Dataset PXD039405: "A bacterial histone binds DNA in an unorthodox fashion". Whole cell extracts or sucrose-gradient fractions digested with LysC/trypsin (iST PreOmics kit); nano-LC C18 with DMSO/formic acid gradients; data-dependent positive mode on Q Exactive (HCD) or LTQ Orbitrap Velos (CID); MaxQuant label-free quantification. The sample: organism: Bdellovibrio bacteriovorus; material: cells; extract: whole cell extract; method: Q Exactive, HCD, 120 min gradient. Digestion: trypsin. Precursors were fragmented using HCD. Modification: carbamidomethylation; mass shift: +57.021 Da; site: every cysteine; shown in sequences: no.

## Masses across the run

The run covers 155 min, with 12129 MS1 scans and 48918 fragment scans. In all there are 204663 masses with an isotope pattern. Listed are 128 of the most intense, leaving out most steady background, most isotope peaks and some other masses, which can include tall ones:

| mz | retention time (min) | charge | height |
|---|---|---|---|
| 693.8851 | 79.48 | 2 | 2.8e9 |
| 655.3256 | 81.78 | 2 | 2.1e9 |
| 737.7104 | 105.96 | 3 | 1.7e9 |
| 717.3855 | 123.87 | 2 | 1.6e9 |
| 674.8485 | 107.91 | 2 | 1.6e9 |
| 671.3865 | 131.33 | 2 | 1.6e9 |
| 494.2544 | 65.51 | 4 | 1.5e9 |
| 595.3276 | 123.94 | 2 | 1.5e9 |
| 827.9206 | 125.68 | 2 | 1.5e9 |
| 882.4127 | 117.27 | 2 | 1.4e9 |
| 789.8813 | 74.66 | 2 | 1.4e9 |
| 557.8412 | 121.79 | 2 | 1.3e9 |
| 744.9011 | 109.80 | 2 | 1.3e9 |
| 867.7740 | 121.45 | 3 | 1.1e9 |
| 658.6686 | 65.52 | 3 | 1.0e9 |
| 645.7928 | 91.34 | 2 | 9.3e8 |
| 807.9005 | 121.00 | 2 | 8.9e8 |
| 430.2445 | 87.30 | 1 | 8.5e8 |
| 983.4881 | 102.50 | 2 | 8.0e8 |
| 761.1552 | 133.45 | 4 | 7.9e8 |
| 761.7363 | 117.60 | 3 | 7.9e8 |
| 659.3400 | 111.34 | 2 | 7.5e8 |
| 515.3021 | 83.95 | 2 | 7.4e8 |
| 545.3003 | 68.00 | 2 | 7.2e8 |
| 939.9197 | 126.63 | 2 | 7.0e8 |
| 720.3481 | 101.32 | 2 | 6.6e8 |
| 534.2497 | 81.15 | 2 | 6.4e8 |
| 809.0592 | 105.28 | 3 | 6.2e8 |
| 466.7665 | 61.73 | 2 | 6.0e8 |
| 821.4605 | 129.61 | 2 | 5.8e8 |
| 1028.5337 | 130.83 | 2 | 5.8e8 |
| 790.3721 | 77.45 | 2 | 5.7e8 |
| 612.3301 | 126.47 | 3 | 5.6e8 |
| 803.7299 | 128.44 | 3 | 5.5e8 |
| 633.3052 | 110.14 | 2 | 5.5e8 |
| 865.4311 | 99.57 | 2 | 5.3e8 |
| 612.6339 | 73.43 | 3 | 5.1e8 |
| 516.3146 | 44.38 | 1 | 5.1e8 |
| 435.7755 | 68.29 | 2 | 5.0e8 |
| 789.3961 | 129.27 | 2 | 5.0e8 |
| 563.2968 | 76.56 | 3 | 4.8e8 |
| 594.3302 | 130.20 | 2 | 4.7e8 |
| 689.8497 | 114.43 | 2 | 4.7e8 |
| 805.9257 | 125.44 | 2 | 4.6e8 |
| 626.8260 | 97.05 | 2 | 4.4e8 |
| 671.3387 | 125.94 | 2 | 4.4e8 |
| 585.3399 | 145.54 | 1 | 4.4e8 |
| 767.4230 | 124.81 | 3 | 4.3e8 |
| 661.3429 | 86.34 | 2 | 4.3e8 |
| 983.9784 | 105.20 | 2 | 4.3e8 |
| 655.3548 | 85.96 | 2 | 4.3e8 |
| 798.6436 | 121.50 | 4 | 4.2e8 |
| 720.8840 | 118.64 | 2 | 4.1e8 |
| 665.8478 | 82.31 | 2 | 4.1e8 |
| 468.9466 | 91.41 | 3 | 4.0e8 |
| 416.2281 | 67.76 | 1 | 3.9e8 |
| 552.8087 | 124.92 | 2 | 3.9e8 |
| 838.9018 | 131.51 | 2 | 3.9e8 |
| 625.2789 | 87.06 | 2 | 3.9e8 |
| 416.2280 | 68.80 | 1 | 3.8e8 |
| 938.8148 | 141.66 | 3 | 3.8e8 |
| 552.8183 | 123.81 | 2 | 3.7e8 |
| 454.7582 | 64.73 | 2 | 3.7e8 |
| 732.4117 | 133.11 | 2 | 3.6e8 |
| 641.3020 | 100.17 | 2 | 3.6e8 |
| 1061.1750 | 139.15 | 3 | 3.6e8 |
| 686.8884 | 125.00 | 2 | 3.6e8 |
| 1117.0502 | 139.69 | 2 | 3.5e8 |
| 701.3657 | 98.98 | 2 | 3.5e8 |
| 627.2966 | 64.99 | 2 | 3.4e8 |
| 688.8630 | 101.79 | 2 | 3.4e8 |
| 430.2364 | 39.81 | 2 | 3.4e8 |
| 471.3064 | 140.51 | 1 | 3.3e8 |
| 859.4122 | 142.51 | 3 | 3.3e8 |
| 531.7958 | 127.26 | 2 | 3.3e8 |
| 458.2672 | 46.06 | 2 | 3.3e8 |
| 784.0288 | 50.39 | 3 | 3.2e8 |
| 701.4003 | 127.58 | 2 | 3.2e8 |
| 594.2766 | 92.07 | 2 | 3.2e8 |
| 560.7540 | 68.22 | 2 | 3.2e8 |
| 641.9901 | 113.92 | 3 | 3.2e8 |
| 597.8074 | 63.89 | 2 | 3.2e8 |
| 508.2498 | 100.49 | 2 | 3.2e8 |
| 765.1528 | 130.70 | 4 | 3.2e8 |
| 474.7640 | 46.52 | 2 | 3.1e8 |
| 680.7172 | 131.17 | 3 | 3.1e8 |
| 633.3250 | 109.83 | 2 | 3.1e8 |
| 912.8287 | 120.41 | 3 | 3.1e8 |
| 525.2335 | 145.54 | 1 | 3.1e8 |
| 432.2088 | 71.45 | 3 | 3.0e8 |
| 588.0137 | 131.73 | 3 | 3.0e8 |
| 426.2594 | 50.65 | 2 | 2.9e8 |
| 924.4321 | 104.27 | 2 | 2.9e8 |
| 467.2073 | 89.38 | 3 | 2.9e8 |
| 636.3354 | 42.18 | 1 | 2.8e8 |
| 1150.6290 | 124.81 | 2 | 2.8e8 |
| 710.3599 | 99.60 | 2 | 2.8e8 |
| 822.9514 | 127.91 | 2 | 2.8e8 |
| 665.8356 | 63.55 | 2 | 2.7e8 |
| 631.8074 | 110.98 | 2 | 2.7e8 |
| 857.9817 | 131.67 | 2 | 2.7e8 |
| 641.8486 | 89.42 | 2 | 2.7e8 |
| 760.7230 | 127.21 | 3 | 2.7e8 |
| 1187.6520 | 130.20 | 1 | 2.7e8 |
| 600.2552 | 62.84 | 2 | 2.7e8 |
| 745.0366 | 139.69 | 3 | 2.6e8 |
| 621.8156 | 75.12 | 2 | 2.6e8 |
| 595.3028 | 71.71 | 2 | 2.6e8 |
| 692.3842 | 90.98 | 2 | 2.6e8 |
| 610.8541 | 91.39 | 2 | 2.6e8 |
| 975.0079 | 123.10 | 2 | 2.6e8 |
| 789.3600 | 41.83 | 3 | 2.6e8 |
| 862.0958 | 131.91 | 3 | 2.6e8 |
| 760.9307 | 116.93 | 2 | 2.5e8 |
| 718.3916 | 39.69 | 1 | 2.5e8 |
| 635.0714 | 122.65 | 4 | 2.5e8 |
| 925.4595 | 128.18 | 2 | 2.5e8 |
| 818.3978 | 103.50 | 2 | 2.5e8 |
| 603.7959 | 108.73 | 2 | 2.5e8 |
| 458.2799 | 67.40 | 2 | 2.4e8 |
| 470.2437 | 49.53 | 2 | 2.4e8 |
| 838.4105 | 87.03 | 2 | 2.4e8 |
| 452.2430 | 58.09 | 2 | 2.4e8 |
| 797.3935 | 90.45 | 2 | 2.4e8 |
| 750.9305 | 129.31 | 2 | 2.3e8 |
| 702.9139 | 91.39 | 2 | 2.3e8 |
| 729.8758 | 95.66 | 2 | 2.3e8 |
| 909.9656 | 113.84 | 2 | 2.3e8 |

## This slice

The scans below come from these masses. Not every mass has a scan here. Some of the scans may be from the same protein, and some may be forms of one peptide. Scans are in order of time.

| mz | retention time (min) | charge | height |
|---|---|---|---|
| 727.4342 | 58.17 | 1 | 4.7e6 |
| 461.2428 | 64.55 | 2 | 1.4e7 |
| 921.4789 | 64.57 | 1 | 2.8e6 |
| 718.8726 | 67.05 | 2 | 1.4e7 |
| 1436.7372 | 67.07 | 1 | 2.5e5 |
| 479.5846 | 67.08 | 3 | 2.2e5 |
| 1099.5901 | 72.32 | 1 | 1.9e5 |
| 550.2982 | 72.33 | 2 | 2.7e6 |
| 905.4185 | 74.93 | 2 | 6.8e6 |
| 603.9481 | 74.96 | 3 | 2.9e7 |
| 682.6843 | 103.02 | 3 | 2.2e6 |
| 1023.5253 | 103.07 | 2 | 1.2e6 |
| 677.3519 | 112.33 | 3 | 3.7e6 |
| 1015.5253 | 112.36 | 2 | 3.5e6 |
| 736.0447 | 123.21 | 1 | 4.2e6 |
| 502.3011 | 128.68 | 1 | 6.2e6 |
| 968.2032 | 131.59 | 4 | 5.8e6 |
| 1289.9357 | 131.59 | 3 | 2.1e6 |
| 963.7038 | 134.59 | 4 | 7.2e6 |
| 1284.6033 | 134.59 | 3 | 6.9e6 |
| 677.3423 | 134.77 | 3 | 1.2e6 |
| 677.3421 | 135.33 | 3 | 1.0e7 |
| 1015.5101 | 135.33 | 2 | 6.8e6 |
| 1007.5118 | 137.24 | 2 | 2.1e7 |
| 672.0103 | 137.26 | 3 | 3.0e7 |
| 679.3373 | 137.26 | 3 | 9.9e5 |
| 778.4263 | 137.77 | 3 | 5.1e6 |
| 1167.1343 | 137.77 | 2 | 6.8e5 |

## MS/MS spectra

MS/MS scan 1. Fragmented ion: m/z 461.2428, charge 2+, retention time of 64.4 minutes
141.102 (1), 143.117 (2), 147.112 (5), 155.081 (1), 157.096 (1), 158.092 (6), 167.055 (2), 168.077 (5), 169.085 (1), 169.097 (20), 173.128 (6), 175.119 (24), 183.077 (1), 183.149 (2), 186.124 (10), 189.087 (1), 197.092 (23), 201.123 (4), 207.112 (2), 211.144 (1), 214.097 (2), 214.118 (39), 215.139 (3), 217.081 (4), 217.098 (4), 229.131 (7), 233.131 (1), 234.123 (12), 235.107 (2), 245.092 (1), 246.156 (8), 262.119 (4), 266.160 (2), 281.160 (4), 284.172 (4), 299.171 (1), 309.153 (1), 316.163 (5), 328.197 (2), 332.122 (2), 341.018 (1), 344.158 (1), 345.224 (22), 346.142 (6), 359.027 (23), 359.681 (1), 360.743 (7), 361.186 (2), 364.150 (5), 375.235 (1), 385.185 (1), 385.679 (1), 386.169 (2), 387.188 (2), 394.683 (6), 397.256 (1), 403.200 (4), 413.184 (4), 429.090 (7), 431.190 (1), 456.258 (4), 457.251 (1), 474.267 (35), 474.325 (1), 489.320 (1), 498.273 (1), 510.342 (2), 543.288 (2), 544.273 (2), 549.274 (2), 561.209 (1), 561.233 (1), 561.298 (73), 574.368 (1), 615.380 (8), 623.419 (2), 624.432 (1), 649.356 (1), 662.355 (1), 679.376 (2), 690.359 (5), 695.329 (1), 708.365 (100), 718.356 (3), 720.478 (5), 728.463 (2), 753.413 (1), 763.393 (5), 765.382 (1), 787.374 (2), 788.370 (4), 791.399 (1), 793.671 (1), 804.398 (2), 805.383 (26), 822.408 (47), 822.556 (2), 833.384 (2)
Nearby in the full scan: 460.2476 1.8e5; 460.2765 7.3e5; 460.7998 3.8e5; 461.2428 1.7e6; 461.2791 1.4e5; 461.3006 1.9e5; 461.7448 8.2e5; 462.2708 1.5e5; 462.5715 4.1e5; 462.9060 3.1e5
Annotated peaks:
ion	m/z
y_1-NH3	158.092
y_1	175.119
a_2	186.124
int. SE-CO	189.087
b_2-NH3	197.092
int. FS-CO	207.112
b_2	214.118
int. SE	217.081
int. FS-H2O	217.098
y_2-NH3	229.131
int. NF-CO	234.123
int. FS	235.107
y_2	246.156
int. NF	262.119
y_3-NH3	328.197
b_3-NH3	344.158
y_3	345.224
int. FSE-H2O	346.142
b_3	361.186
int. FSE	364.150
int. SEVA	387.188
b_4-NH3	431.190
y_4-H2O	456.258
y_4	474.267
y_5-H2O	543.288
y_5-NH3	544.273
y_5	561.298
y_6-H2O	690.359
y_6	708.365
y_7-H2O	804.398
y_7-NH3	805.383
y_7	822.408
Match: VNFSEVAR (almost certain)
From: S-adenosylmethionine synthase (metK, Q6MPK2)
Probably mixed in: LSPLLIHK/2 at m/z 460.80, with y_1 147.112, b_2 201.123, y_2 284.172, y_3 397.256, y_4 510.342, y_5 623.419, y_6 720.478

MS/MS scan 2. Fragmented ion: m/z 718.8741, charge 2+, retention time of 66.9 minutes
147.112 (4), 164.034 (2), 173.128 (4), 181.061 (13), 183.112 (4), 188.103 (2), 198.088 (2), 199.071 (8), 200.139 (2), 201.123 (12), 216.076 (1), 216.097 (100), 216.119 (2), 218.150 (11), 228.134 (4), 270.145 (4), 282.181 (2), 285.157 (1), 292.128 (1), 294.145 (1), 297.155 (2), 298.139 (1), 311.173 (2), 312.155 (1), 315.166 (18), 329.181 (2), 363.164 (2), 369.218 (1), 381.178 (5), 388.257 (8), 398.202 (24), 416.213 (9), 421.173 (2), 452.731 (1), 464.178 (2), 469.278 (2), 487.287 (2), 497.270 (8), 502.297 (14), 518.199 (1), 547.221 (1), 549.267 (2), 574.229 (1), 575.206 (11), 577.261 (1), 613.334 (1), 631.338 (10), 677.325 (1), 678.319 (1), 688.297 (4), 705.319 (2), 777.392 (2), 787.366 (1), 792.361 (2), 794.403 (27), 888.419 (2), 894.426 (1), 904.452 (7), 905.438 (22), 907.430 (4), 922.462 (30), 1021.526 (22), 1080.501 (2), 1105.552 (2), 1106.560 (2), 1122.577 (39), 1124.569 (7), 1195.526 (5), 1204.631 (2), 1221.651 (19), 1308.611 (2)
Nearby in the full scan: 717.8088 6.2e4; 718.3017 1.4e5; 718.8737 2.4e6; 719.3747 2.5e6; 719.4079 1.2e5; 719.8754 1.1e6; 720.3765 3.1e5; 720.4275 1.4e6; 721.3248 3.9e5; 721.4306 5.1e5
Annotated peaks:
ion	m/z
y_1	147.112
a_2	188.103
b_2-H2O	198.088
b_2-NH3	199.071
y_2-H2O	200.139
y_2-NH3	201.123
b_2	216.097
y_2	218.150
int. QV	228.134
int. NGI	285.157
int. QY	292.128
b_3-H2O	297.155
b_3-NH3	298.139
int. QVT-H2O	311.173
b_3	315.166
int. QVT	329.181
y_4	388.257
b_4-H2O	398.202
b_4	416.213
int. QYE	421.173
y_8-H2O++	452.731
int. YENG	464.178
b_5-H2O	497.270
y_5	502.297
y_6-H2O	613.334
y_6	631.338
y_7	794.403
y_8-H2O	904.452
y_8-NH3	905.438
y_8	922.462
y_9	1021.526
y_10-NH3	1105.552
y_10-NH3 isotope	1106.560
y_10	1122.577
y_11	1221.651
Match: SQVTVQYENGIAK (almost certain)
From: S-adenosylmethionine synthase (metK, Q6MPK2)

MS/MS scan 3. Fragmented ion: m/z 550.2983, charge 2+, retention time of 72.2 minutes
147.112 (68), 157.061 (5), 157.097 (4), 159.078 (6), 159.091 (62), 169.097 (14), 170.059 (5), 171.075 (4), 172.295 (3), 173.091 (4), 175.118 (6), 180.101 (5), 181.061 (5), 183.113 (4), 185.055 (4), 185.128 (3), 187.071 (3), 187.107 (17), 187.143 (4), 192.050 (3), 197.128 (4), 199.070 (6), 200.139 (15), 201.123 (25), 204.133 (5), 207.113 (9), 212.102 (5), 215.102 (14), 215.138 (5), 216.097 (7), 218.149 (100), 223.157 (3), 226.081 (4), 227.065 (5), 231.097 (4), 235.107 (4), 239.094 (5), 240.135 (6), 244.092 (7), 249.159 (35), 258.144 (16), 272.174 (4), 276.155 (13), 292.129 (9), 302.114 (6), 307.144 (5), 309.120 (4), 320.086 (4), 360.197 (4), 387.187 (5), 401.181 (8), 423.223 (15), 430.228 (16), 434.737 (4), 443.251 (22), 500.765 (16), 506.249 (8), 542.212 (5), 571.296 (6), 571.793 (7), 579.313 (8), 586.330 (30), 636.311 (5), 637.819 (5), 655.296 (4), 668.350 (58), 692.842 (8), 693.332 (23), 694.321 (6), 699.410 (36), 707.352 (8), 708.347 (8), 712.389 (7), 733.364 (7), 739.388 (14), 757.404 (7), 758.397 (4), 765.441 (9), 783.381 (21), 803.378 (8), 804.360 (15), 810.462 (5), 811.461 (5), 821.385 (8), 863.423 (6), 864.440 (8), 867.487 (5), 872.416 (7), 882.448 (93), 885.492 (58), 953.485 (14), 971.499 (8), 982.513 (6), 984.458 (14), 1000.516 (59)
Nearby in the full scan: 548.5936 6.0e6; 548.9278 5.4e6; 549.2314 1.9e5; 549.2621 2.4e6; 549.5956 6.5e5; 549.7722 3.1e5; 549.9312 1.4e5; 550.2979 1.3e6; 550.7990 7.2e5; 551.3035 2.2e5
Annotated peaks:
ion	m/z
y_1	147.112
imm. W	159.091
int. DA	187.071
a_2	187.107
y_2-H2O	200.139
y_2-NH3	201.123
b_2	215.102
y_2	218.149
int. DW	302.114
b_3	401.181
y_4	430.228
y_7-NH3++	434.737
y_7++	443.251
y_8++	500.765
int. DWLR	571.296
y_5	586.330
y_6	699.410
b_7-H2O	864.440
y_7-H2O	867.487
b_7	882.448
y_7	885.492
b_8	953.485
y_8-H2O	982.513
y_8	1000.516
Match: VDWLRPDAK (almost certain)
From: S-adenosylmethionine synthase (metK, Q6MPK2)

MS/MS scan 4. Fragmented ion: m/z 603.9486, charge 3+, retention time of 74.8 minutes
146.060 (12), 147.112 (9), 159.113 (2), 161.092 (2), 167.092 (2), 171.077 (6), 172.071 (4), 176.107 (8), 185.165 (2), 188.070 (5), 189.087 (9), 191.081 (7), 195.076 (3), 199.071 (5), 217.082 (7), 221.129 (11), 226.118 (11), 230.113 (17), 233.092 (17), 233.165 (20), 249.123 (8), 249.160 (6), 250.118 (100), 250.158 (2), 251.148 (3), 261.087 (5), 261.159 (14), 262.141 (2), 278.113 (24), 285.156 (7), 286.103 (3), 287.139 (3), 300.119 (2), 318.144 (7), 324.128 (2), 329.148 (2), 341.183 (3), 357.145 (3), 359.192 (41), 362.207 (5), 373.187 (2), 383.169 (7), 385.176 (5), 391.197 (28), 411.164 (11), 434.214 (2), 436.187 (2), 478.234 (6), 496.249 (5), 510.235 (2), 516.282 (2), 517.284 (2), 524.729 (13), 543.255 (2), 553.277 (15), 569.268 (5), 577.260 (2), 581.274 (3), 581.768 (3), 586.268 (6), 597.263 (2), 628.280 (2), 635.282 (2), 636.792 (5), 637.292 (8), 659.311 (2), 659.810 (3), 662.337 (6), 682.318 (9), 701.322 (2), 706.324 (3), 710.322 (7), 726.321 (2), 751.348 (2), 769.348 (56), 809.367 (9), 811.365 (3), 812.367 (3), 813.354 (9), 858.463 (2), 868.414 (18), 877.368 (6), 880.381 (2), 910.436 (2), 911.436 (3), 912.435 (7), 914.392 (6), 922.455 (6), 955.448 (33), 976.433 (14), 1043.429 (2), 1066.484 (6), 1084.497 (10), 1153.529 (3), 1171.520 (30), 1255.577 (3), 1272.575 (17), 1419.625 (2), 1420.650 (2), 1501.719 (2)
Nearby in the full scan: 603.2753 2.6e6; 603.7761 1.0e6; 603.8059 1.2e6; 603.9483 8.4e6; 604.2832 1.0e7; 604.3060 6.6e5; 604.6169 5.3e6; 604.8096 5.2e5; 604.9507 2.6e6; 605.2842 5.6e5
Annotated peaks:
ion	m/z
y_1	147.112
int. TS-CO	161.092
int. TS-H2O	171.077
int. TS	189.087
int. SE-H2O	199.071
int. SE	217.082
int. FT-CO	221.129
int. LF-CO	233.165
int. FT	249.123
a_2	250.118
b_2-NH3	261.087
int. LF	261.159
y_2	262.141
b_2	278.113
int. EGH	324.128
y_3-H2O	341.183
y_3	359.192
int. LFT	362.207
b_3-H2O	373.187
y_7++	385.176
b_3	391.197
int. SEGH	411.164
y_9++	478.234
y_4	496.249
y_5	553.277
y_11-H2O++	577.260
y_11++	586.268
y_12-NH3++	628.280
y_12++	636.792
y_12++ isotope	637.292
y_6	682.318
y_13-H2O++	701.322
y_13++	710.322
b_13++	726.321
y_7-H2O	751.348
y_7	769.348
y_8	868.414
y_9	955.448
y_10-H2O	1066.484
y_10	1084.497
y_11-H2O	1153.529
y_11	1171.520
y_12	1272.575
y_13	1419.625
Match: NYLFTSESVSEGHPDK (almost certain)
From: S-adenosylmethionine synthase (metK, Q6MPK2)

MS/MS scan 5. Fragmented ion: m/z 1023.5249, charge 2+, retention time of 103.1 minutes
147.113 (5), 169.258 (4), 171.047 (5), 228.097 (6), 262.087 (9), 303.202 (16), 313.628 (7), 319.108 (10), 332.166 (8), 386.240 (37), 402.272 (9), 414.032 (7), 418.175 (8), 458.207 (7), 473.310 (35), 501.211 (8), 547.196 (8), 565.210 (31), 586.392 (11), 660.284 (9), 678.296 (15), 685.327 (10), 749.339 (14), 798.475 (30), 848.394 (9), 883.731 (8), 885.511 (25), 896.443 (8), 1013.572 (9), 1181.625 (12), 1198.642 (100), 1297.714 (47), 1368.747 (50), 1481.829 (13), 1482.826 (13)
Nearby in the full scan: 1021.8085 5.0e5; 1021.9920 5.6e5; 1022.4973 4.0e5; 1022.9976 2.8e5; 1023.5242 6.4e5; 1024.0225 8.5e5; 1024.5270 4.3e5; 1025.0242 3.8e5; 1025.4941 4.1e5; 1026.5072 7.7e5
Annotated peaks:
ion	m/z
y_1	147.113
b_2	262.087
y_3	303.202
b_3	319.108
int. M(+15.99)IA	332.166
y_4	402.272
b_4	418.175
y_5	473.310
b_5-CH4SO	501.211
b_5-H2O	547.196
b_5	565.210
y_6	586.392
b_6-H2O	660.284
b_6	678.296
b_7	749.339
y_8	798.475
b_8	848.394
y_9	885.511
y_10	1013.572
y_12-NH3	1181.625
y_12	1198.642
y_13	1297.714
y_14	1368.747
y_15	1481.829
y_15 isotope	1482.826
Match: TCGVM(+15.99)IAVGQQSPDIAVGVK (almost certain)
From: S-adenosylmethionine synthase (metK, Q6MPK2)

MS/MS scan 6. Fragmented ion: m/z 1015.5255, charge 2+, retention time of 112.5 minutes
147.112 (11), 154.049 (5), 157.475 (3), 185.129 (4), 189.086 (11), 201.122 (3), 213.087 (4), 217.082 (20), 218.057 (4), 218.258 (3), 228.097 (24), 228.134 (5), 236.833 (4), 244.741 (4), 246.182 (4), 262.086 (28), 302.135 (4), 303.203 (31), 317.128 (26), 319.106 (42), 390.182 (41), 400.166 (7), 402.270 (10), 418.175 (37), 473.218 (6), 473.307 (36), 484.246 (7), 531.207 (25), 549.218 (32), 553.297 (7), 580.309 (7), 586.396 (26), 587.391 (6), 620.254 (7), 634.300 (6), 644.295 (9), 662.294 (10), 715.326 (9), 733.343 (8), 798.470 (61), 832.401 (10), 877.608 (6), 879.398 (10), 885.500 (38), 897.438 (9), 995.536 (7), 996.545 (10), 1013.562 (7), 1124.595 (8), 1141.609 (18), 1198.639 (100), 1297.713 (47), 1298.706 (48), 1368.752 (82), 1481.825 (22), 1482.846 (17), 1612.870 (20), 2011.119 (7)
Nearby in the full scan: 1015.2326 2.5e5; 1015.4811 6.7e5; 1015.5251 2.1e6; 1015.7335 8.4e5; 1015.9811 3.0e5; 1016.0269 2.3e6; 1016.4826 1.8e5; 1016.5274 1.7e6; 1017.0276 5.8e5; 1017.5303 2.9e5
Against scan 5, the neutral mass is about 16.00 Da lighter. The peaks in common include that scan's y_6, y_8, y_9, y_10, y_12, y_13, y_14 and y_15. Moved by the same mass: that scan's b_5 to 549.218, b_6 to 662.294, b_7 to 733.343, b_8 to 832.401.
Annotated peaks:
ion	m/z
y_1	147.112
int. IA	185.129
int. PD	213.087
int. AVG	228.134
y_2	246.182
b_2	262.086
y_3	303.203
int. CGV	317.128
b_3	319.106
a_4	390.182
b_4-H2O	400.166
y_4	402.270
b_4	418.175
y_5	473.307
b_5-H2O	531.207
b_5	549.218
int. PDIAVG	553.297
y_6	586.396
a_6	634.300
b_6-H2O	644.295
b_6	662.294
b_7-H2O	715.326
b_7	733.343
y_8	798.470
b_8	832.401
y_9	885.500
y_10-H2O	995.536
y_10-NH3	996.545
y_10	1013.562
y_11-NH3	1124.595
y_11	1141.609
y_12	1198.639
y_13	1297.713
y_13 isotope	1298.706
y_14	1368.752
y_15	1481.825
y_16	1612.870
Match: TCGVMIAVGQQSPDIAVGVK (almost certain)
From: S-adenosylmethionine synthase (metK, Q6MPK2)

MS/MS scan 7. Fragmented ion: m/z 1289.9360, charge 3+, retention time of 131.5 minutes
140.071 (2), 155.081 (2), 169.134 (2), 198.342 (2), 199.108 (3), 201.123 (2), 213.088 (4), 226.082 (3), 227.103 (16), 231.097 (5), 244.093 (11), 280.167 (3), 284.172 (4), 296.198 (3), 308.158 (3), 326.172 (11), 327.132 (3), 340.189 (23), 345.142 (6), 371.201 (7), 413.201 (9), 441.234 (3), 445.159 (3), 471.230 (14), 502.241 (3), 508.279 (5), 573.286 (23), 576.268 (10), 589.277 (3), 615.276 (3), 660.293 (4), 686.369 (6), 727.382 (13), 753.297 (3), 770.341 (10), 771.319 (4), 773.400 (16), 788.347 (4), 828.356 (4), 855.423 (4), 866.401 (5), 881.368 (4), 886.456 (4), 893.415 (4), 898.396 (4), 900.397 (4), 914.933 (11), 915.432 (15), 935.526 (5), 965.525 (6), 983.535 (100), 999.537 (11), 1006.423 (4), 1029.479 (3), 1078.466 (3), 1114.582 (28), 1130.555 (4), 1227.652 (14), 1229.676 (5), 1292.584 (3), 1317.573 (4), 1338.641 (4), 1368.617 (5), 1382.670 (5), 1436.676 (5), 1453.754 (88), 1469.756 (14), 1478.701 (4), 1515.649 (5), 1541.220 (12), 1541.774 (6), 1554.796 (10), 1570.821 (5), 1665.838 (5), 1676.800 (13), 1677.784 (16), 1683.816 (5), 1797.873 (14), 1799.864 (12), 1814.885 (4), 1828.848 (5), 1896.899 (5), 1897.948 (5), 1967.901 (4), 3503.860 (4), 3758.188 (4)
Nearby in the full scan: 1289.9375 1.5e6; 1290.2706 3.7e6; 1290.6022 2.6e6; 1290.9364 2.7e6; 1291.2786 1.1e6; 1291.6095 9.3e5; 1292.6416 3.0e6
Annotated peaks:
ion	m/z
int. TP	199.108
int. LS	201.123
b_2-H2O	213.088
int. PE	227.103
b_2	231.097
int. DQ	244.093
y_2	284.172
b_3-H2O	326.172
int. NET-H2O	327.132
int. PEL	340.189
int. NET	345.142
y_3	371.201
b_4-H2O	413.201
int. TPEL	441.234
int. PELM	471.230
y_4	502.241
y_5	573.286
b_6	660.293
y_6	686.369
y_13++	727.382
b_7-H2O	770.341
b_7-NH3	771.319
y_7	773.400
b_7	788.347
b_9-H2O	898.396
y_9-H2O	965.525
y_9	983.535
y_10	1114.582
y_11	1227.652
b_14-H2O	1368.617
y_13	1453.754
b_15-H2O	1515.649
y_14	1554.796
y_15-H2O	1665.838
y_15	1683.816
y_16	1797.873
Match: ETLSDNQGAGDQGLM(+15.99)FGYAVNETPELMPLSIAMSHK (highly likely)
From: S-adenosylmethionine synthase (metK, Q6MPK2)

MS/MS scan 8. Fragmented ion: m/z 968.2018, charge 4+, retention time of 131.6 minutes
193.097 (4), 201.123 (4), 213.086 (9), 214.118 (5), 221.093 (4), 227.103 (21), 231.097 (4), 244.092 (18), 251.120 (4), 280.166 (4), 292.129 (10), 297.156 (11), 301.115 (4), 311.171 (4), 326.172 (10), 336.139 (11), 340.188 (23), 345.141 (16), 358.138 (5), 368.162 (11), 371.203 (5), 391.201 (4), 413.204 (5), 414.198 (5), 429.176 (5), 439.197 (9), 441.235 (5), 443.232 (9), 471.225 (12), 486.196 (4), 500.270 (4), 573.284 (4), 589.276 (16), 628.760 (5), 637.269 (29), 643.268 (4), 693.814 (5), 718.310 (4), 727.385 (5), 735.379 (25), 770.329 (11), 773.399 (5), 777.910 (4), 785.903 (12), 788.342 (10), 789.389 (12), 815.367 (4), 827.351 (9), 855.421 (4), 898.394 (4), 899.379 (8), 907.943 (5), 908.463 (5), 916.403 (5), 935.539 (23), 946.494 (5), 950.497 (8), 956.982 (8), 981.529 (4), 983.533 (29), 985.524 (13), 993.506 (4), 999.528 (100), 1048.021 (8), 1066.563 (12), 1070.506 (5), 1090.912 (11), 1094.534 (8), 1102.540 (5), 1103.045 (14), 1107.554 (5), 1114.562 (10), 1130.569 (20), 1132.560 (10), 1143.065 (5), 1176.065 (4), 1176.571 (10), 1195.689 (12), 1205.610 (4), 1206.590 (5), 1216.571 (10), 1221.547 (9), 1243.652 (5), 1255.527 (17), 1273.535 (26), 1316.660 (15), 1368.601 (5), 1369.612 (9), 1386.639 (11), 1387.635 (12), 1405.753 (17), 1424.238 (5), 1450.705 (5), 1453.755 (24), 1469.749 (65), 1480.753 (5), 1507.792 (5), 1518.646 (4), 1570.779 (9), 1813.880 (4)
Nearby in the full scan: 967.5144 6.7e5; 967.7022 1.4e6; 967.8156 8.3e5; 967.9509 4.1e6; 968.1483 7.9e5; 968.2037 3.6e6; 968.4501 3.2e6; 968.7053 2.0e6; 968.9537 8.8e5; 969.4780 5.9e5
Annotated peaks:
ion	m/z
int. GY-CO	193.097
int. LS	201.123
b_2-H2O	213.086
int. VN	214.118
int. GY	221.093
int. PE	227.103
b_2	231.097
int. DQ	244.092
int. GYA	292.129
int. GDQ	301.115
b_3-H2O	326.172
int. MFG	336.139
int. PEL	340.188
int. NET	345.141
int. DNQ	358.138
int. FGY	368.162
y_3	371.203
b_4-H2O	413.204
int. DQGL	414.198
int. FGYA	439.197
int. TPEL	441.235
y_8-NH3++	443.232
int. PELM	471.225
y_9++	500.270
y_5	589.276
y_13++	735.379
b_7-H2O	770.329
y_14++	785.903
b_7	788.342
y_7	789.389
b_8-H2O	827.351
b_9-H2O	898.394
b_9-NH3	899.379
b_9	916.403
y_17++	956.982
y_9	999.528
y_20++	1102.540
y_20++ isotope	1103.045
y_10	1130.569
y_21++	1176.065
y_21++ isotope	1176.571
y_11	1243.652
b_13-H2O	1255.527
b_13	1273.535
b_14-H2O	1368.601
b_14-H2O isotope	1369.612
y_13-CH4SO	1405.753
y_13	1469.749
y_16	1813.880
Match: ETLSDNQGAGDQGLMFGYAVNETPELMPLSIAM(+15.99)SHK as its M+2 isotope (highly likely)
From: S-adenosylmethionine synthase (metK, Q6MPK2)

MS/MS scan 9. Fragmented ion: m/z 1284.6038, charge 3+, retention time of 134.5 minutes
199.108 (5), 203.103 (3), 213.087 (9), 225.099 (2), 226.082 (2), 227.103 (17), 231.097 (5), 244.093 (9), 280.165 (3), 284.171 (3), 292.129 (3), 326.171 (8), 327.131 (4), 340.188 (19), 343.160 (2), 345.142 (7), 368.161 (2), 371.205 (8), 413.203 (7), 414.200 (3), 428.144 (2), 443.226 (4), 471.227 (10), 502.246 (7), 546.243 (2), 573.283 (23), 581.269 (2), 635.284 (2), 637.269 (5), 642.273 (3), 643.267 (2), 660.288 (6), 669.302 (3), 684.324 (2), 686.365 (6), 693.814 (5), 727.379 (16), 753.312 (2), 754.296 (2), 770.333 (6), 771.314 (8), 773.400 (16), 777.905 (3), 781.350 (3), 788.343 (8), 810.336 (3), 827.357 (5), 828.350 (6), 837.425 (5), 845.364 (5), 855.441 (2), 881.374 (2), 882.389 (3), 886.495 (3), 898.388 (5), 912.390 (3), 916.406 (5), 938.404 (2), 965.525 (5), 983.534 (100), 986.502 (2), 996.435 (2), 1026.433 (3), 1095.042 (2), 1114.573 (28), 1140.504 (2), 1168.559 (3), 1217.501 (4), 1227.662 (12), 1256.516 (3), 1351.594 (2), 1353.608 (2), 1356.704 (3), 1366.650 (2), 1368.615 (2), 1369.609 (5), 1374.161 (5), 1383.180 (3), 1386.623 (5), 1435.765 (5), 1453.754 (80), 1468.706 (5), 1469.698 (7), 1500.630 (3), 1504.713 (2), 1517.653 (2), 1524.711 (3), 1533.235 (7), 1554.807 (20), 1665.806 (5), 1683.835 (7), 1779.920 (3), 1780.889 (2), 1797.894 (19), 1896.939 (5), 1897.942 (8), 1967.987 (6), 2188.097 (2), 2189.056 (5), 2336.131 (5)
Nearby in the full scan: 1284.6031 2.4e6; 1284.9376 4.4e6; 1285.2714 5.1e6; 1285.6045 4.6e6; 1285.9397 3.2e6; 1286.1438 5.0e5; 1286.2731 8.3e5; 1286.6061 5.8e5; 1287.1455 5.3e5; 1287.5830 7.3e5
Compared with scan 7, the neutral mass is about 16.00 Da lighter. Shared peaks include that scan's y_9, y_10, y_11, y_13, y_13++, y_14, y_15 and y_16.
Annotated peaks:
ion	m/z
int. TP	199.108
a_2	203.103
b_2-H2O	213.087
int. SH	225.099
int. PE	227.103
b_2	231.097
int. DQ	244.093
y_2	284.171
int. GYA	292.129
b_3-H2O	326.171
int. NET-H2O	327.131
int. PEL	340.188
int. VNE	343.160
int. NET	345.142
int. FGY	368.161
y_3	371.205
b_4-H2O	413.203
int. DQGL	414.200
int. PELM	471.227
y_4	502.246
b_5	546.243
y_5	573.283
b_6-H2O	642.273
b_6-NH3	643.267
b_6	660.288
y_6	686.365
y_13++	727.379
b_7-H2O	770.333
b_7-NH3	771.314
y_7	773.400
y_14++	777.905
b_7	788.343
b_8-H2O	827.357
b_8-NH3	828.350
b_8	845.364
y_8	886.495
b_9-H2O	898.388
b_9	916.406
y_9-H2O	965.525
y_9	983.534
y_10	1114.573
y_11	1227.662
b_13-NH3	1256.516
y_12	1356.704
b_14-H2O	1368.615
b_14-NH3	1369.609
y_25-NH3++	1374.161
b_14	1386.623
y_13-H2O	1435.765
y_13	1453.754
y_27++	1468.706
b_15-NH3	1500.630
b_15	1517.653
y_14	1554.807
y_15	1683.835
y_16-NH3	1780.889
y_16	1797.894
y_17	1896.939
y_17 isotope	1897.942
y_18	1967.987
y_20	2188.097
Match: ETLSDNQGAGDQGLMFGYAVNETPELMPLSIAMSHK (almost certain)
From: S-adenosylmethionine synthase (metK, Q6MPK2)

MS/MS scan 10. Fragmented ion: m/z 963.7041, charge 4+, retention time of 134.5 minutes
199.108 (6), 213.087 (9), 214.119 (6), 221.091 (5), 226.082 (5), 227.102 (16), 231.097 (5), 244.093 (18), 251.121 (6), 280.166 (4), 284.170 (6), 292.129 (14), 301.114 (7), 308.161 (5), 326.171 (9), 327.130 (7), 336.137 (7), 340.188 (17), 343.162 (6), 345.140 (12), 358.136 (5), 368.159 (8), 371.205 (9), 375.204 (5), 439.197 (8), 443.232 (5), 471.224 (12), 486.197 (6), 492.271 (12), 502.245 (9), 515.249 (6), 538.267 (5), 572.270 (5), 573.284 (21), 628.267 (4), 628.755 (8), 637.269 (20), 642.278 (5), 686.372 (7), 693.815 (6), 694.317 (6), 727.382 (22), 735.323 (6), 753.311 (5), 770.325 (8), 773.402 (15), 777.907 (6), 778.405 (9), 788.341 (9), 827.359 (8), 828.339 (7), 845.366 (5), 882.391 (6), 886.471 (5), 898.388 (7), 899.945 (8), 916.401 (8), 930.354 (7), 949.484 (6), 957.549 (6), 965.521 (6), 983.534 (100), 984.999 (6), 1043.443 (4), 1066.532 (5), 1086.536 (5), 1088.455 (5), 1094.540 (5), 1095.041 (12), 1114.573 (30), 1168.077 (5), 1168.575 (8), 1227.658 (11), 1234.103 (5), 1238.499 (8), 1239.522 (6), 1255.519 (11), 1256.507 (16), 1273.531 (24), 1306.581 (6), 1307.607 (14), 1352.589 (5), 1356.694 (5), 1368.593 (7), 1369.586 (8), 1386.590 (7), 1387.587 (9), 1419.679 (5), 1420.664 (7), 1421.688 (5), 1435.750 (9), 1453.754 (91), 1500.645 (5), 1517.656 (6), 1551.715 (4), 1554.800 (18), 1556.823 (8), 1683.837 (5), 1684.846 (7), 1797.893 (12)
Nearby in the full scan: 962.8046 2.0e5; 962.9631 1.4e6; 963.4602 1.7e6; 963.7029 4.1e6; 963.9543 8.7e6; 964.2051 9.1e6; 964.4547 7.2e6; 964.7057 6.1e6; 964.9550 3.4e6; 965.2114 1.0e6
Same neutral mass as scan 9, at another charge and at about the same time. The peaks in common include that scan's y_11, y_12, y_13, y_13++, y_14, y_14++, y_15 and y_16.
Annotated peaks:
ion	m/z
int. TP	199.108
b_2-H2O	213.087
int. VN	214.119
int. GY	221.091
int. PE	227.102
b_2	231.097
int. DQ	244.093
y_2	284.170
int. GYA	292.129
int. GDQ	301.114
b_3-H2O	326.171
int. NET-H2O	327.130
int. MFG	336.137
int. PEL	340.188
int. VNE	343.162
int. NET	345.140
int. DNQ	358.136
int. FGY	368.159
y_3	371.205
int. FGYA	439.197
int. PELM	471.224
y_9++	492.271
y_4	502.245
y_5	573.284
b_6-H2O	642.278
y_6	686.372
y_13++	727.382
b_7-H2O	770.325
y_7	773.402
y_14++	777.907
y_14++ isotope	778.405
b_7	788.341
b_8-H2O	827.359
b_8-NH3	828.339
b_8	845.366
y_8	886.471
b_9-H2O	898.388
b_9	916.401
y_9-H2O	965.521
y_9	983.534
b_11	1088.455
y_20++	1094.540
y_20++ isotope	1095.041
y_10	1114.573
y_21++	1168.077
y_21++ isotope	1168.575
y_11	1227.658
b_13-H2O	1255.519
b_13-NH3	1256.507
b_13	1273.531
y_12	1356.694
b_14-H2O	1368.593
b_14-NH3	1369.586
y_13-H2O	1435.750
y_13	1453.754
b_15-NH3	1500.645
b_15	1517.656
y_14	1554.800
y_15	1683.837
y_15 isotope	1684.846
y_16	1797.893
Match: ETLSDNQGAGDQGLMFGYAVNETPELMPLSIAMSHK (almost certain)
From: S-adenosylmethionine synthase (metK, Q6MPK2)

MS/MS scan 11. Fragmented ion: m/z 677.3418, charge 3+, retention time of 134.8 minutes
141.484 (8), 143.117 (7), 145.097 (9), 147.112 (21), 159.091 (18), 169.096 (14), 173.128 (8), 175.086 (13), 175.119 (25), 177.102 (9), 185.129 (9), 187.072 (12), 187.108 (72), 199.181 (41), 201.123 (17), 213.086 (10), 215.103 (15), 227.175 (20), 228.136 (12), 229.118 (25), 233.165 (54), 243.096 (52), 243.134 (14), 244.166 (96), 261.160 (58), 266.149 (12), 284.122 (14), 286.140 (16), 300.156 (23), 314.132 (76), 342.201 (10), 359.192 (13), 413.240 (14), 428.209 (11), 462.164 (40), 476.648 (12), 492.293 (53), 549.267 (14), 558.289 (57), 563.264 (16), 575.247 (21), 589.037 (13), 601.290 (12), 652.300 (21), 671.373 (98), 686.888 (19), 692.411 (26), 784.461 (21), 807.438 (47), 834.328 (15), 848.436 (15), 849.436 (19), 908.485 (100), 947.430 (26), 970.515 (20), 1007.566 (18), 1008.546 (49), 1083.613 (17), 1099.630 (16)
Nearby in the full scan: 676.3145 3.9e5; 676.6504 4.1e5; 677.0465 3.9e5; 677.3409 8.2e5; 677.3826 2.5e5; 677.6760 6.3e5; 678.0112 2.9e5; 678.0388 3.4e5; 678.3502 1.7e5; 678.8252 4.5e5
Annotated peaks:
ion	m/z
y_1	147.112
y_2	244.166
int. DGI	286.140
int. LDA	300.156
int. ILD	342.201
y_3	359.192
int. ILDA	413.240
b_4	462.164
y_5	558.289
b_5	575.247
y_6	671.373
y_7	784.461
b_8	834.328
y_9	970.515
y_10	1083.613
Match: M(+15.99)ADQISDGILDAILAQDPK (almost certain)
From: S-adenosylmethionine synthase (metK, Q6MPK2)
Probably mixed in: IFLPDAPPAVVTDTVGFIR/3 at m/z 676.71, with y_1 175.119, b_2 261.160, y_4 492.293, y_6 692.411, y_7 807.438, y_8 908.485

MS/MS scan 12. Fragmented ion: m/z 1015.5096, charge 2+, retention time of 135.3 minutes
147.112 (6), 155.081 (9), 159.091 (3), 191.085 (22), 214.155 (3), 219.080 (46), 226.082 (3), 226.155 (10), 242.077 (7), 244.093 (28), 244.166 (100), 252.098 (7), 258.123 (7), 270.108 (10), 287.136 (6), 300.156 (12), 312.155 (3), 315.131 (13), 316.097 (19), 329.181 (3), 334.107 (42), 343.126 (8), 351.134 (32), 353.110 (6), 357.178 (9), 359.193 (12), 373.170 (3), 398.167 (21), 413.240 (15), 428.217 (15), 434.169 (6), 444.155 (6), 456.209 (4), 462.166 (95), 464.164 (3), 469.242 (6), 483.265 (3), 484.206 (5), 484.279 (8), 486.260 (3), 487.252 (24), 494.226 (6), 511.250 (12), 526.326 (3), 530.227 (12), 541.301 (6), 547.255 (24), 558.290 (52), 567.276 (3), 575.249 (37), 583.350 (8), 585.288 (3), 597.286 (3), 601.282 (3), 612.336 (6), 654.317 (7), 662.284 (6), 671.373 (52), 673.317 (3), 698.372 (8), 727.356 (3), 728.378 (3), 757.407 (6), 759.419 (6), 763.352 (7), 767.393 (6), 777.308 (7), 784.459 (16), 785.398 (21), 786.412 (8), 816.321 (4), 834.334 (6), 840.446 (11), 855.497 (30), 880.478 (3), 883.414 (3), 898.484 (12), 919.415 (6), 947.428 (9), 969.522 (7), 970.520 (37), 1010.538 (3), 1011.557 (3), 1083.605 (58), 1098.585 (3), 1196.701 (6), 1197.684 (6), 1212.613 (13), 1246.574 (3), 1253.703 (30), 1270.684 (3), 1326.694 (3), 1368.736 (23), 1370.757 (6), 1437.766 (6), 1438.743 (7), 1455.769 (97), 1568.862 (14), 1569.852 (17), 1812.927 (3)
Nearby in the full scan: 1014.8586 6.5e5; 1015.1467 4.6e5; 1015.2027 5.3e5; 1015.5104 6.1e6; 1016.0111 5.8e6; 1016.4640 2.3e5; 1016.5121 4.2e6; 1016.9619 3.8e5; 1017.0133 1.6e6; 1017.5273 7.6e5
Same neutral mass as scan 11, in a different charge state and at about the same time. Shared peaks include scan 11's y_1, y_2, y_3, y_5, y_6, y_7, y_9 and y_10.
Annotated peaks:
ion	m/z
y_1	147.112
b_2-CH4SO	155.081
a_2	191.085
b_2	219.080
y_2-H2O	226.155
int. DQ	244.093
y_2	244.166
b_3-CH4SO	270.108
int. LDA	300.156
int. ADQ	315.131
b_3-H2O	316.097
int. QIS	329.181
b_3	334.107
int. DQI	357.178
y_3	359.193
int. ISDG	373.170
b_4-CH4SO	398.167
int. ILDA	413.240
int. ADQI	428.217
a_4	434.169
b_4-H2O	444.155
b_4	462.166
y_4-H2O	469.242
y_4	487.252
b_5-CH4SO	511.250
a_5	547.255
y_5	558.290
b_5	575.249
b_6	662.284
y_6	671.373
b_7	777.308
y_7	784.459
b_8-H2O	816.321
b_8	834.334
y_16-NH3++	840.446
y_8	855.497
b_9-CH4SO	883.414
y_9	970.520
y_10	1083.605
y_11	1196.701
b_12	1246.574
y_12	1253.703
y_13	1368.736
y_14-H2O	1437.766
y_14-NH3	1438.743
y_14	1455.769
y_15	1568.862
y_15 isotope	1569.852
Match: M(+15.99)ADQISDGILDAILAQDPK (almost certain)
From: S-adenosylmethionine synthase (metK, Q6MPK2)

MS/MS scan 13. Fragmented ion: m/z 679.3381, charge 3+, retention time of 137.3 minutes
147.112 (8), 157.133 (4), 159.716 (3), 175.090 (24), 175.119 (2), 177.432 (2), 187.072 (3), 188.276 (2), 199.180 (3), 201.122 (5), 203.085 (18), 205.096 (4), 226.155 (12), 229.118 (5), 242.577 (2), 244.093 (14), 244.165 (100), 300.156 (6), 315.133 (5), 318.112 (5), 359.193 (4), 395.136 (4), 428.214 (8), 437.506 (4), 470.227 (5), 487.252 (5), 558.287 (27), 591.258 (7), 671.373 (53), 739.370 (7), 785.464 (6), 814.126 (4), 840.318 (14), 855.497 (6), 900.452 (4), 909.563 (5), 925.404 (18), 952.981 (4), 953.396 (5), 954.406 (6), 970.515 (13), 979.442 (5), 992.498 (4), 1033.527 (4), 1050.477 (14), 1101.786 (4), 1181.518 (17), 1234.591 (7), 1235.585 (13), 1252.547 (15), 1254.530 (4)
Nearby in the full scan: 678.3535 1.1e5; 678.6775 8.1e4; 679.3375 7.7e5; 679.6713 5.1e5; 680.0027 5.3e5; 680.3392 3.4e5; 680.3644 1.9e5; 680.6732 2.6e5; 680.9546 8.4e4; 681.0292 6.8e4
Compared with scan 12, the neutral mass is about 5.99 Da heavier. The peaks in common include scan 12's y_1, y_2, y_3, y_4, y_5, y_6, y_8 and y_9. Shifted by that mass: that scan's b_8 to 840.318, b_12 to 1252.547.
Annotated peaks:
ion	m/z
y_1	147.112
a_2	175.090
int. AD	187.072
int. IS	201.122
b_2	203.085
y_2-H2O	226.155
int. LD	229.118
int. DQ	244.093
y_2	244.165
int. LDA	300.156
b_3	318.112
y_3	359.193
int. ADQI	428.214
y_4-NH3	470.227
y_4	487.252
y_5	558.287
y_6	671.373
y_14++	739.370
b_8	840.318
y_8	855.497
a_9	925.404
y_18++	952.981
b_9	953.396
b_9 isotope	954.406
y_9	970.515
b_11	1181.518
b_12	1252.547
Match: MADQISDGILDAILAQDPK + a sodium ion in place of a proton (+21.982 Da) (site open) (highly likely)
From: S-adenosylmethionine synthase (metK, Q6MPK2)

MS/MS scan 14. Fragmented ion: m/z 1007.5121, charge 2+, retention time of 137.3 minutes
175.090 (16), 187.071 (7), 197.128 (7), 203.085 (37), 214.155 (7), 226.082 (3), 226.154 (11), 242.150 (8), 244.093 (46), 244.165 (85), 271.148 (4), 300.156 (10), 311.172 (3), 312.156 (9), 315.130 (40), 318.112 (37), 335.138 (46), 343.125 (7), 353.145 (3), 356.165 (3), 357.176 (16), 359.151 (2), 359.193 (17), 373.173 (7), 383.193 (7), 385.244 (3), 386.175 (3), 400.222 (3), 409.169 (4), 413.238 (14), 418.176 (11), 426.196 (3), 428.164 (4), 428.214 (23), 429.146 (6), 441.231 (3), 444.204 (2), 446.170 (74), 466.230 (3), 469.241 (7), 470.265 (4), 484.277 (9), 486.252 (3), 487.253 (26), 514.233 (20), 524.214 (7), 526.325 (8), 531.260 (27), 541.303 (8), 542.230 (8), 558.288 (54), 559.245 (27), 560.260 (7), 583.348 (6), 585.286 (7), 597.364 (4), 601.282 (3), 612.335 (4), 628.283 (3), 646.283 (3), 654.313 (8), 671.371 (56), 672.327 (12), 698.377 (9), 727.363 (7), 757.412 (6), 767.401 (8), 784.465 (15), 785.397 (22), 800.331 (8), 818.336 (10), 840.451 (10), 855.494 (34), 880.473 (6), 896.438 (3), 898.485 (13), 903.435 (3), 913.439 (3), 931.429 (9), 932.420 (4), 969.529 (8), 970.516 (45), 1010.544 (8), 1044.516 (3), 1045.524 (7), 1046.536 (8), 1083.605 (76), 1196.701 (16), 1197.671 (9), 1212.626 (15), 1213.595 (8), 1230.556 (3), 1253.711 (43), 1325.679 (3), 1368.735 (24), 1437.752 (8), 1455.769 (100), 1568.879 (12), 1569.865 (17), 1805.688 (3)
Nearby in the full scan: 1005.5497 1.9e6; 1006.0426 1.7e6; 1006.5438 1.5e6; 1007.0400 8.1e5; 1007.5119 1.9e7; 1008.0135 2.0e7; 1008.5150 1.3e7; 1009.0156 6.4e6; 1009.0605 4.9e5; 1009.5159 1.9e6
Relative to scan 11, the neutral mass is about 15.99 Da lighter. Recurring here: scan 11's y_2, y_3, y_5, y_6, y_7, y_9 and y_10. Shifted by that mass: that scan's b_4 to 446.170, b_8 to 818.336.
Annotated peaks:
ion	m/z
a_2	175.090
int. AD	187.071
b_2	203.085
int. QI-CO	214.155
y_2-H2O	226.154
int. QI	242.150
int. DQ	244.093
y_2	244.165
int. LDA	300.156
int. ADQ	315.130
b_3	318.112
int. DQI	357.176
y_3	359.193
int. ISDG	373.173
int. ILDA	413.238
a_4	418.176
b_4-H2O	428.164
int. ADQI	428.214
b_4-NH3	429.146
b_4	446.170
y_4-H2O	469.241
y_4	487.253
b_5-NH3	542.230
y_5	558.288
b_6-H2O	628.283
b_6	646.283
y_6	671.371
y_7	784.465
b_8-H2O	800.331
b_8	818.336
y_16-NH3++	840.451
y_8	855.494
b_9	931.429
y_9	970.516
y_10	1083.605
y_11	1196.701
b_12	1230.556
y_12	1253.711
y_13	1368.735
y_14-H2O	1437.752
y_14	1455.769
Match: MADQISDGILDAILAQDPK (almost certain)
From: S-adenosylmethionine synthase (metK, Q6MPK2)

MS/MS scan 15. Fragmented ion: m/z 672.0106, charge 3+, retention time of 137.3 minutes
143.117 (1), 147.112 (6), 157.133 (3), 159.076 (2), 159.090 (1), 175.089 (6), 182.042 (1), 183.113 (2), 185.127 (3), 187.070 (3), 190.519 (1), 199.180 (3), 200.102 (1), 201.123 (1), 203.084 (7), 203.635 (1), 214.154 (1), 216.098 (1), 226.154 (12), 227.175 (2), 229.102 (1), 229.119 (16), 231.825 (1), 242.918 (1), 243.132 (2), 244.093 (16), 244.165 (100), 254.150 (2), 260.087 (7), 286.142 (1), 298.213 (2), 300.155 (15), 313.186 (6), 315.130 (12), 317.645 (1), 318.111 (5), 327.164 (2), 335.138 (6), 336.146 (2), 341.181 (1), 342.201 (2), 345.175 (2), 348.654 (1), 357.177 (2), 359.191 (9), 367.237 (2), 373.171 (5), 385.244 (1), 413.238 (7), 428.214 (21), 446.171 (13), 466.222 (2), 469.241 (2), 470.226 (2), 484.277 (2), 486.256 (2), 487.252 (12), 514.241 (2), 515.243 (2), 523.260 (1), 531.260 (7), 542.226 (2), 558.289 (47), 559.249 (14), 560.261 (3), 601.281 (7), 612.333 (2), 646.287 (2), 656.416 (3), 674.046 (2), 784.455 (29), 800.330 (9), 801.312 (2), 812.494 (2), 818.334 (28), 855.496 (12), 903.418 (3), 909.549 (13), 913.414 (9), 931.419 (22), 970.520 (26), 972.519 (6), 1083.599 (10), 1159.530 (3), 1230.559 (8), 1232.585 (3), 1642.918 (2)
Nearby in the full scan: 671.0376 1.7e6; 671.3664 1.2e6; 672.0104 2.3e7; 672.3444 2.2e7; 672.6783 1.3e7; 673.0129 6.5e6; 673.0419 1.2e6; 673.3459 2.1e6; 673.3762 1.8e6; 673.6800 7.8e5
Same neutral mass as scan 14, at another charge and at about the same time. Recurring here: that scan's y_2, y_3, y_4, y_5, y_7, y_8, y_9 and y_10.
Annotated peaks:
ion	m/z
y_1	147.112
int. AI-CO	157.133
int. AD-CO	159.076
a_2	175.089
int. IS-H2O	183.113
int. AI	185.127
int. AD	187.070
int. IL-CO	199.180
int. AQ	200.102
int. IS	201.123
b_2	203.084
int. DQ-CO	216.098
y_2-H2O	226.154
int. IL	227.175
int. LD	229.119
int. DQ	244.093
y_2	244.165
int. SDG	260.087
int. DGI	286.142
int. AIL	298.213
int. LDA	300.155
int. LAQ	313.186
int. ADQ	315.130
b_3	318.111
y_3-H2O	341.181
int. ILD	342.201
int. DQI	357.177
y_3	359.191
int. ISDG	373.171
int. ILDA	413.238
int. ADQI	428.214
b_4	446.171
y_4-H2O	469.241
y_4-NH3	470.226
y_4	487.252
a_5	531.260
b_5-NH3	542.226
y_5	558.289
b_5	559.249
b_6	646.287
y_7	784.455
b_8-H2O	800.330
b_8-NH3	801.312
b_8	818.334
y_8	855.496
a_9	903.418
b_9-H2O	913.414
b_9	931.419
y_9	970.520
y_10	1083.599
b_11	1159.530
b_12	1230.559
Match: MADQISDGILDAILAQDPK (almost certain)
From: S-adenosylmethionine synthase (metK, Q6MPK2)

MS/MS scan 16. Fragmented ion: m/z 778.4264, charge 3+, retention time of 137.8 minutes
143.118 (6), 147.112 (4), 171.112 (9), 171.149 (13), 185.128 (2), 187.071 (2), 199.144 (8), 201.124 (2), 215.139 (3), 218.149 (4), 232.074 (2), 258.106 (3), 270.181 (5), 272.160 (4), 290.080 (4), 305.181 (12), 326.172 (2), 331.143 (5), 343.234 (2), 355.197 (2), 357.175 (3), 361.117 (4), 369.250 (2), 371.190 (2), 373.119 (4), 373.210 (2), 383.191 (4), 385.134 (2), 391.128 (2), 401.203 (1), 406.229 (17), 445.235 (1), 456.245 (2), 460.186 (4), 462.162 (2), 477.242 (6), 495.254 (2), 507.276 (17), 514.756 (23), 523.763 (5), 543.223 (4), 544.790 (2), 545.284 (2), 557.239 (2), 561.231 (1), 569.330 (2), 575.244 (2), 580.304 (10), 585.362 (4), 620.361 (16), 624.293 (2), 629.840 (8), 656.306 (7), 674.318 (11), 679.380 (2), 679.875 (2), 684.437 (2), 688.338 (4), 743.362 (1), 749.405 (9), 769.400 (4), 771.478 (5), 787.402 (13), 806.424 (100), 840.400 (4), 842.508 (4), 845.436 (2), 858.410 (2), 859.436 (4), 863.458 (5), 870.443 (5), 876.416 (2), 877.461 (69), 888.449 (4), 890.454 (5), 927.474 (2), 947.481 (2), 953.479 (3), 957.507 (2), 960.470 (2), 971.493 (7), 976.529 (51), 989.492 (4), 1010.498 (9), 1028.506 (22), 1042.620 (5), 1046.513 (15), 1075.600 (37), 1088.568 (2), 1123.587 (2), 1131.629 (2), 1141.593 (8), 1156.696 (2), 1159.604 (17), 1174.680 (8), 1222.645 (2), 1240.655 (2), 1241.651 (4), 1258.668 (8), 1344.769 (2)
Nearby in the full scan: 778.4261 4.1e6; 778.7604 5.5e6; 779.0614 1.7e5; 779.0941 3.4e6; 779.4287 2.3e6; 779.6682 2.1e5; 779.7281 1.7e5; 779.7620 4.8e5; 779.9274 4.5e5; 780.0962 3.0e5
Annotated peaks:
ion	m/z
a_2	143.118
y_1	147.112
b_2	171.112
int. VV-CO	171.149
int. GE	187.071
int. VV	199.144
y_2-NH3	201.124
int. TL	215.139
y_2	218.149
int. AC	232.074
int. AGE	258.106
int. GLV	270.181
int. TGL	272.160
int. CE	290.080
y_3	305.181
b_3	331.143
int. VAGE	357.175
int. ACE	361.117
int. GLVV	369.250
int. AGEI	371.190
int. CET-H2O	373.119
int. LTTG	373.210
int. CET	391.128
int. GEIT	401.203
y_4	406.229
b_4	460.186
int. ACET	462.162
y_5	507.276
b_5-H2O	543.223
b_5	561.231
y_6	620.361
b_6-H2O	656.306
b_6	674.318
y_7	749.405
b_7	787.402
y_8	806.424
b_8-H2O	870.443
y_9	877.461
b_8	888.449
b_9-H2O	971.493
y_10	976.529
b_9	989.492
b_10-H2O	1028.506
b_10	1046.513
y_11	1075.600
b_11-H2O	1141.593
b_11	1159.604
b_12-H2O	1240.655
b_12	1258.668
y_14	1344.769
Match: VACETLLTTGLVVVAGEITTSAK (almost certain)
From: S-adenosylmethionine synthase (metK, Q6MPK2)

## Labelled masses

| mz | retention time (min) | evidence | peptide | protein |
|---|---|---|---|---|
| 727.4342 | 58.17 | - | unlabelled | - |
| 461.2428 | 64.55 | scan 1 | VNFSEVAR | metK |
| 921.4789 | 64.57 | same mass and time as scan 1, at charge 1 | VNFSEVAR | metK |
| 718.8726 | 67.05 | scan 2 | SQVTVQYENGIAK | metK |
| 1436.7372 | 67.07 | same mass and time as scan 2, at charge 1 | SQVTVQYENGIAK | metK |
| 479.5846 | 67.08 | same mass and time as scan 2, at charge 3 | SQVTVQYENGIAK | metK |
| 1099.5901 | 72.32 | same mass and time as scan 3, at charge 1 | VDWLRPDAK | metK |
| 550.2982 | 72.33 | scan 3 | VDWLRPDAK | metK |
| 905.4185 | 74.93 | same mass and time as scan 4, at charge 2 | NYLFTSESVSEGHPDK | metK |
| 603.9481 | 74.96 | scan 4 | NYLFTSESVSEGHPDK | metK |
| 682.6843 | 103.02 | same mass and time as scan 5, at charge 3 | TCGVM(+15.99)IAVGQQSPDIAVGVK | metK |
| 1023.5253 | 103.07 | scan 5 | TCGVM(+15.99)IAVGQQSPDIAVGVK | metK |
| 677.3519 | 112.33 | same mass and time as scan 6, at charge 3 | TCGVMIAVGQQSPDIAVGVK | metK |
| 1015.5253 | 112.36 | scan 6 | TCGVMIAVGQQSPDIAVGVK | metK |
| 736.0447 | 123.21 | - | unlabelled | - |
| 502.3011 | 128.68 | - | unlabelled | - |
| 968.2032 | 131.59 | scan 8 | ETLSDNQGAGDQGLMFGYAVNETPELMPLSIAM(+15.99)SHK as its M+2 isotope | metK |
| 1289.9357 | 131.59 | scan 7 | ETLSDNQGAGDQGLM(+15.99)FGYAVNETPELMPLSIAMSHK | metK |
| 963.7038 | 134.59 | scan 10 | ETLSDNQGAGDQGLMFGYAVNETPELMPLSIAMSHK | metK |
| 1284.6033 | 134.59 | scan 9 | ETLSDNQGAGDQGLMFGYAVNETPELMPLSIAMSHK | metK |
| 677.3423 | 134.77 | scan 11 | M(+15.99)ADQISDGILDAILAQDPK | metK |
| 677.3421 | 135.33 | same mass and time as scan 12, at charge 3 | M(+15.99)ADQISDGILDAILAQDPK | metK |
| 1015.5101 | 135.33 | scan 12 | M(+15.99)ADQISDGILDAILAQDPK | metK |
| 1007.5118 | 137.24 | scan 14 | MADQISDGILDAILAQDPK | metK |
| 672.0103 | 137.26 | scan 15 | MADQISDGILDAILAQDPK | metK |
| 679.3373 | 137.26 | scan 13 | MADQISDGILDAILAQDPK, carrying a sodium ion in place of a proton (+21.982 Da) at an undetermined site | metK |
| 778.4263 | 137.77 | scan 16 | VACETLLTTGLVVVAGEITTSAK | metK |
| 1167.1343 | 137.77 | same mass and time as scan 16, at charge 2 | VACETLLTTGLVVVAGEITTSAK | metK |

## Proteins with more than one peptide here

- Scans 1, 2, 3, 4, 5, 6, 7, 8, 9, 10, 11, 12, 13, 14, 15 and 16: 8 peptides of S-adenosylmethionine synthase (metK, Q6MPK2). These scans cover residues 3-37, 40-70, 89-144 and 158-179 of its 387 residues.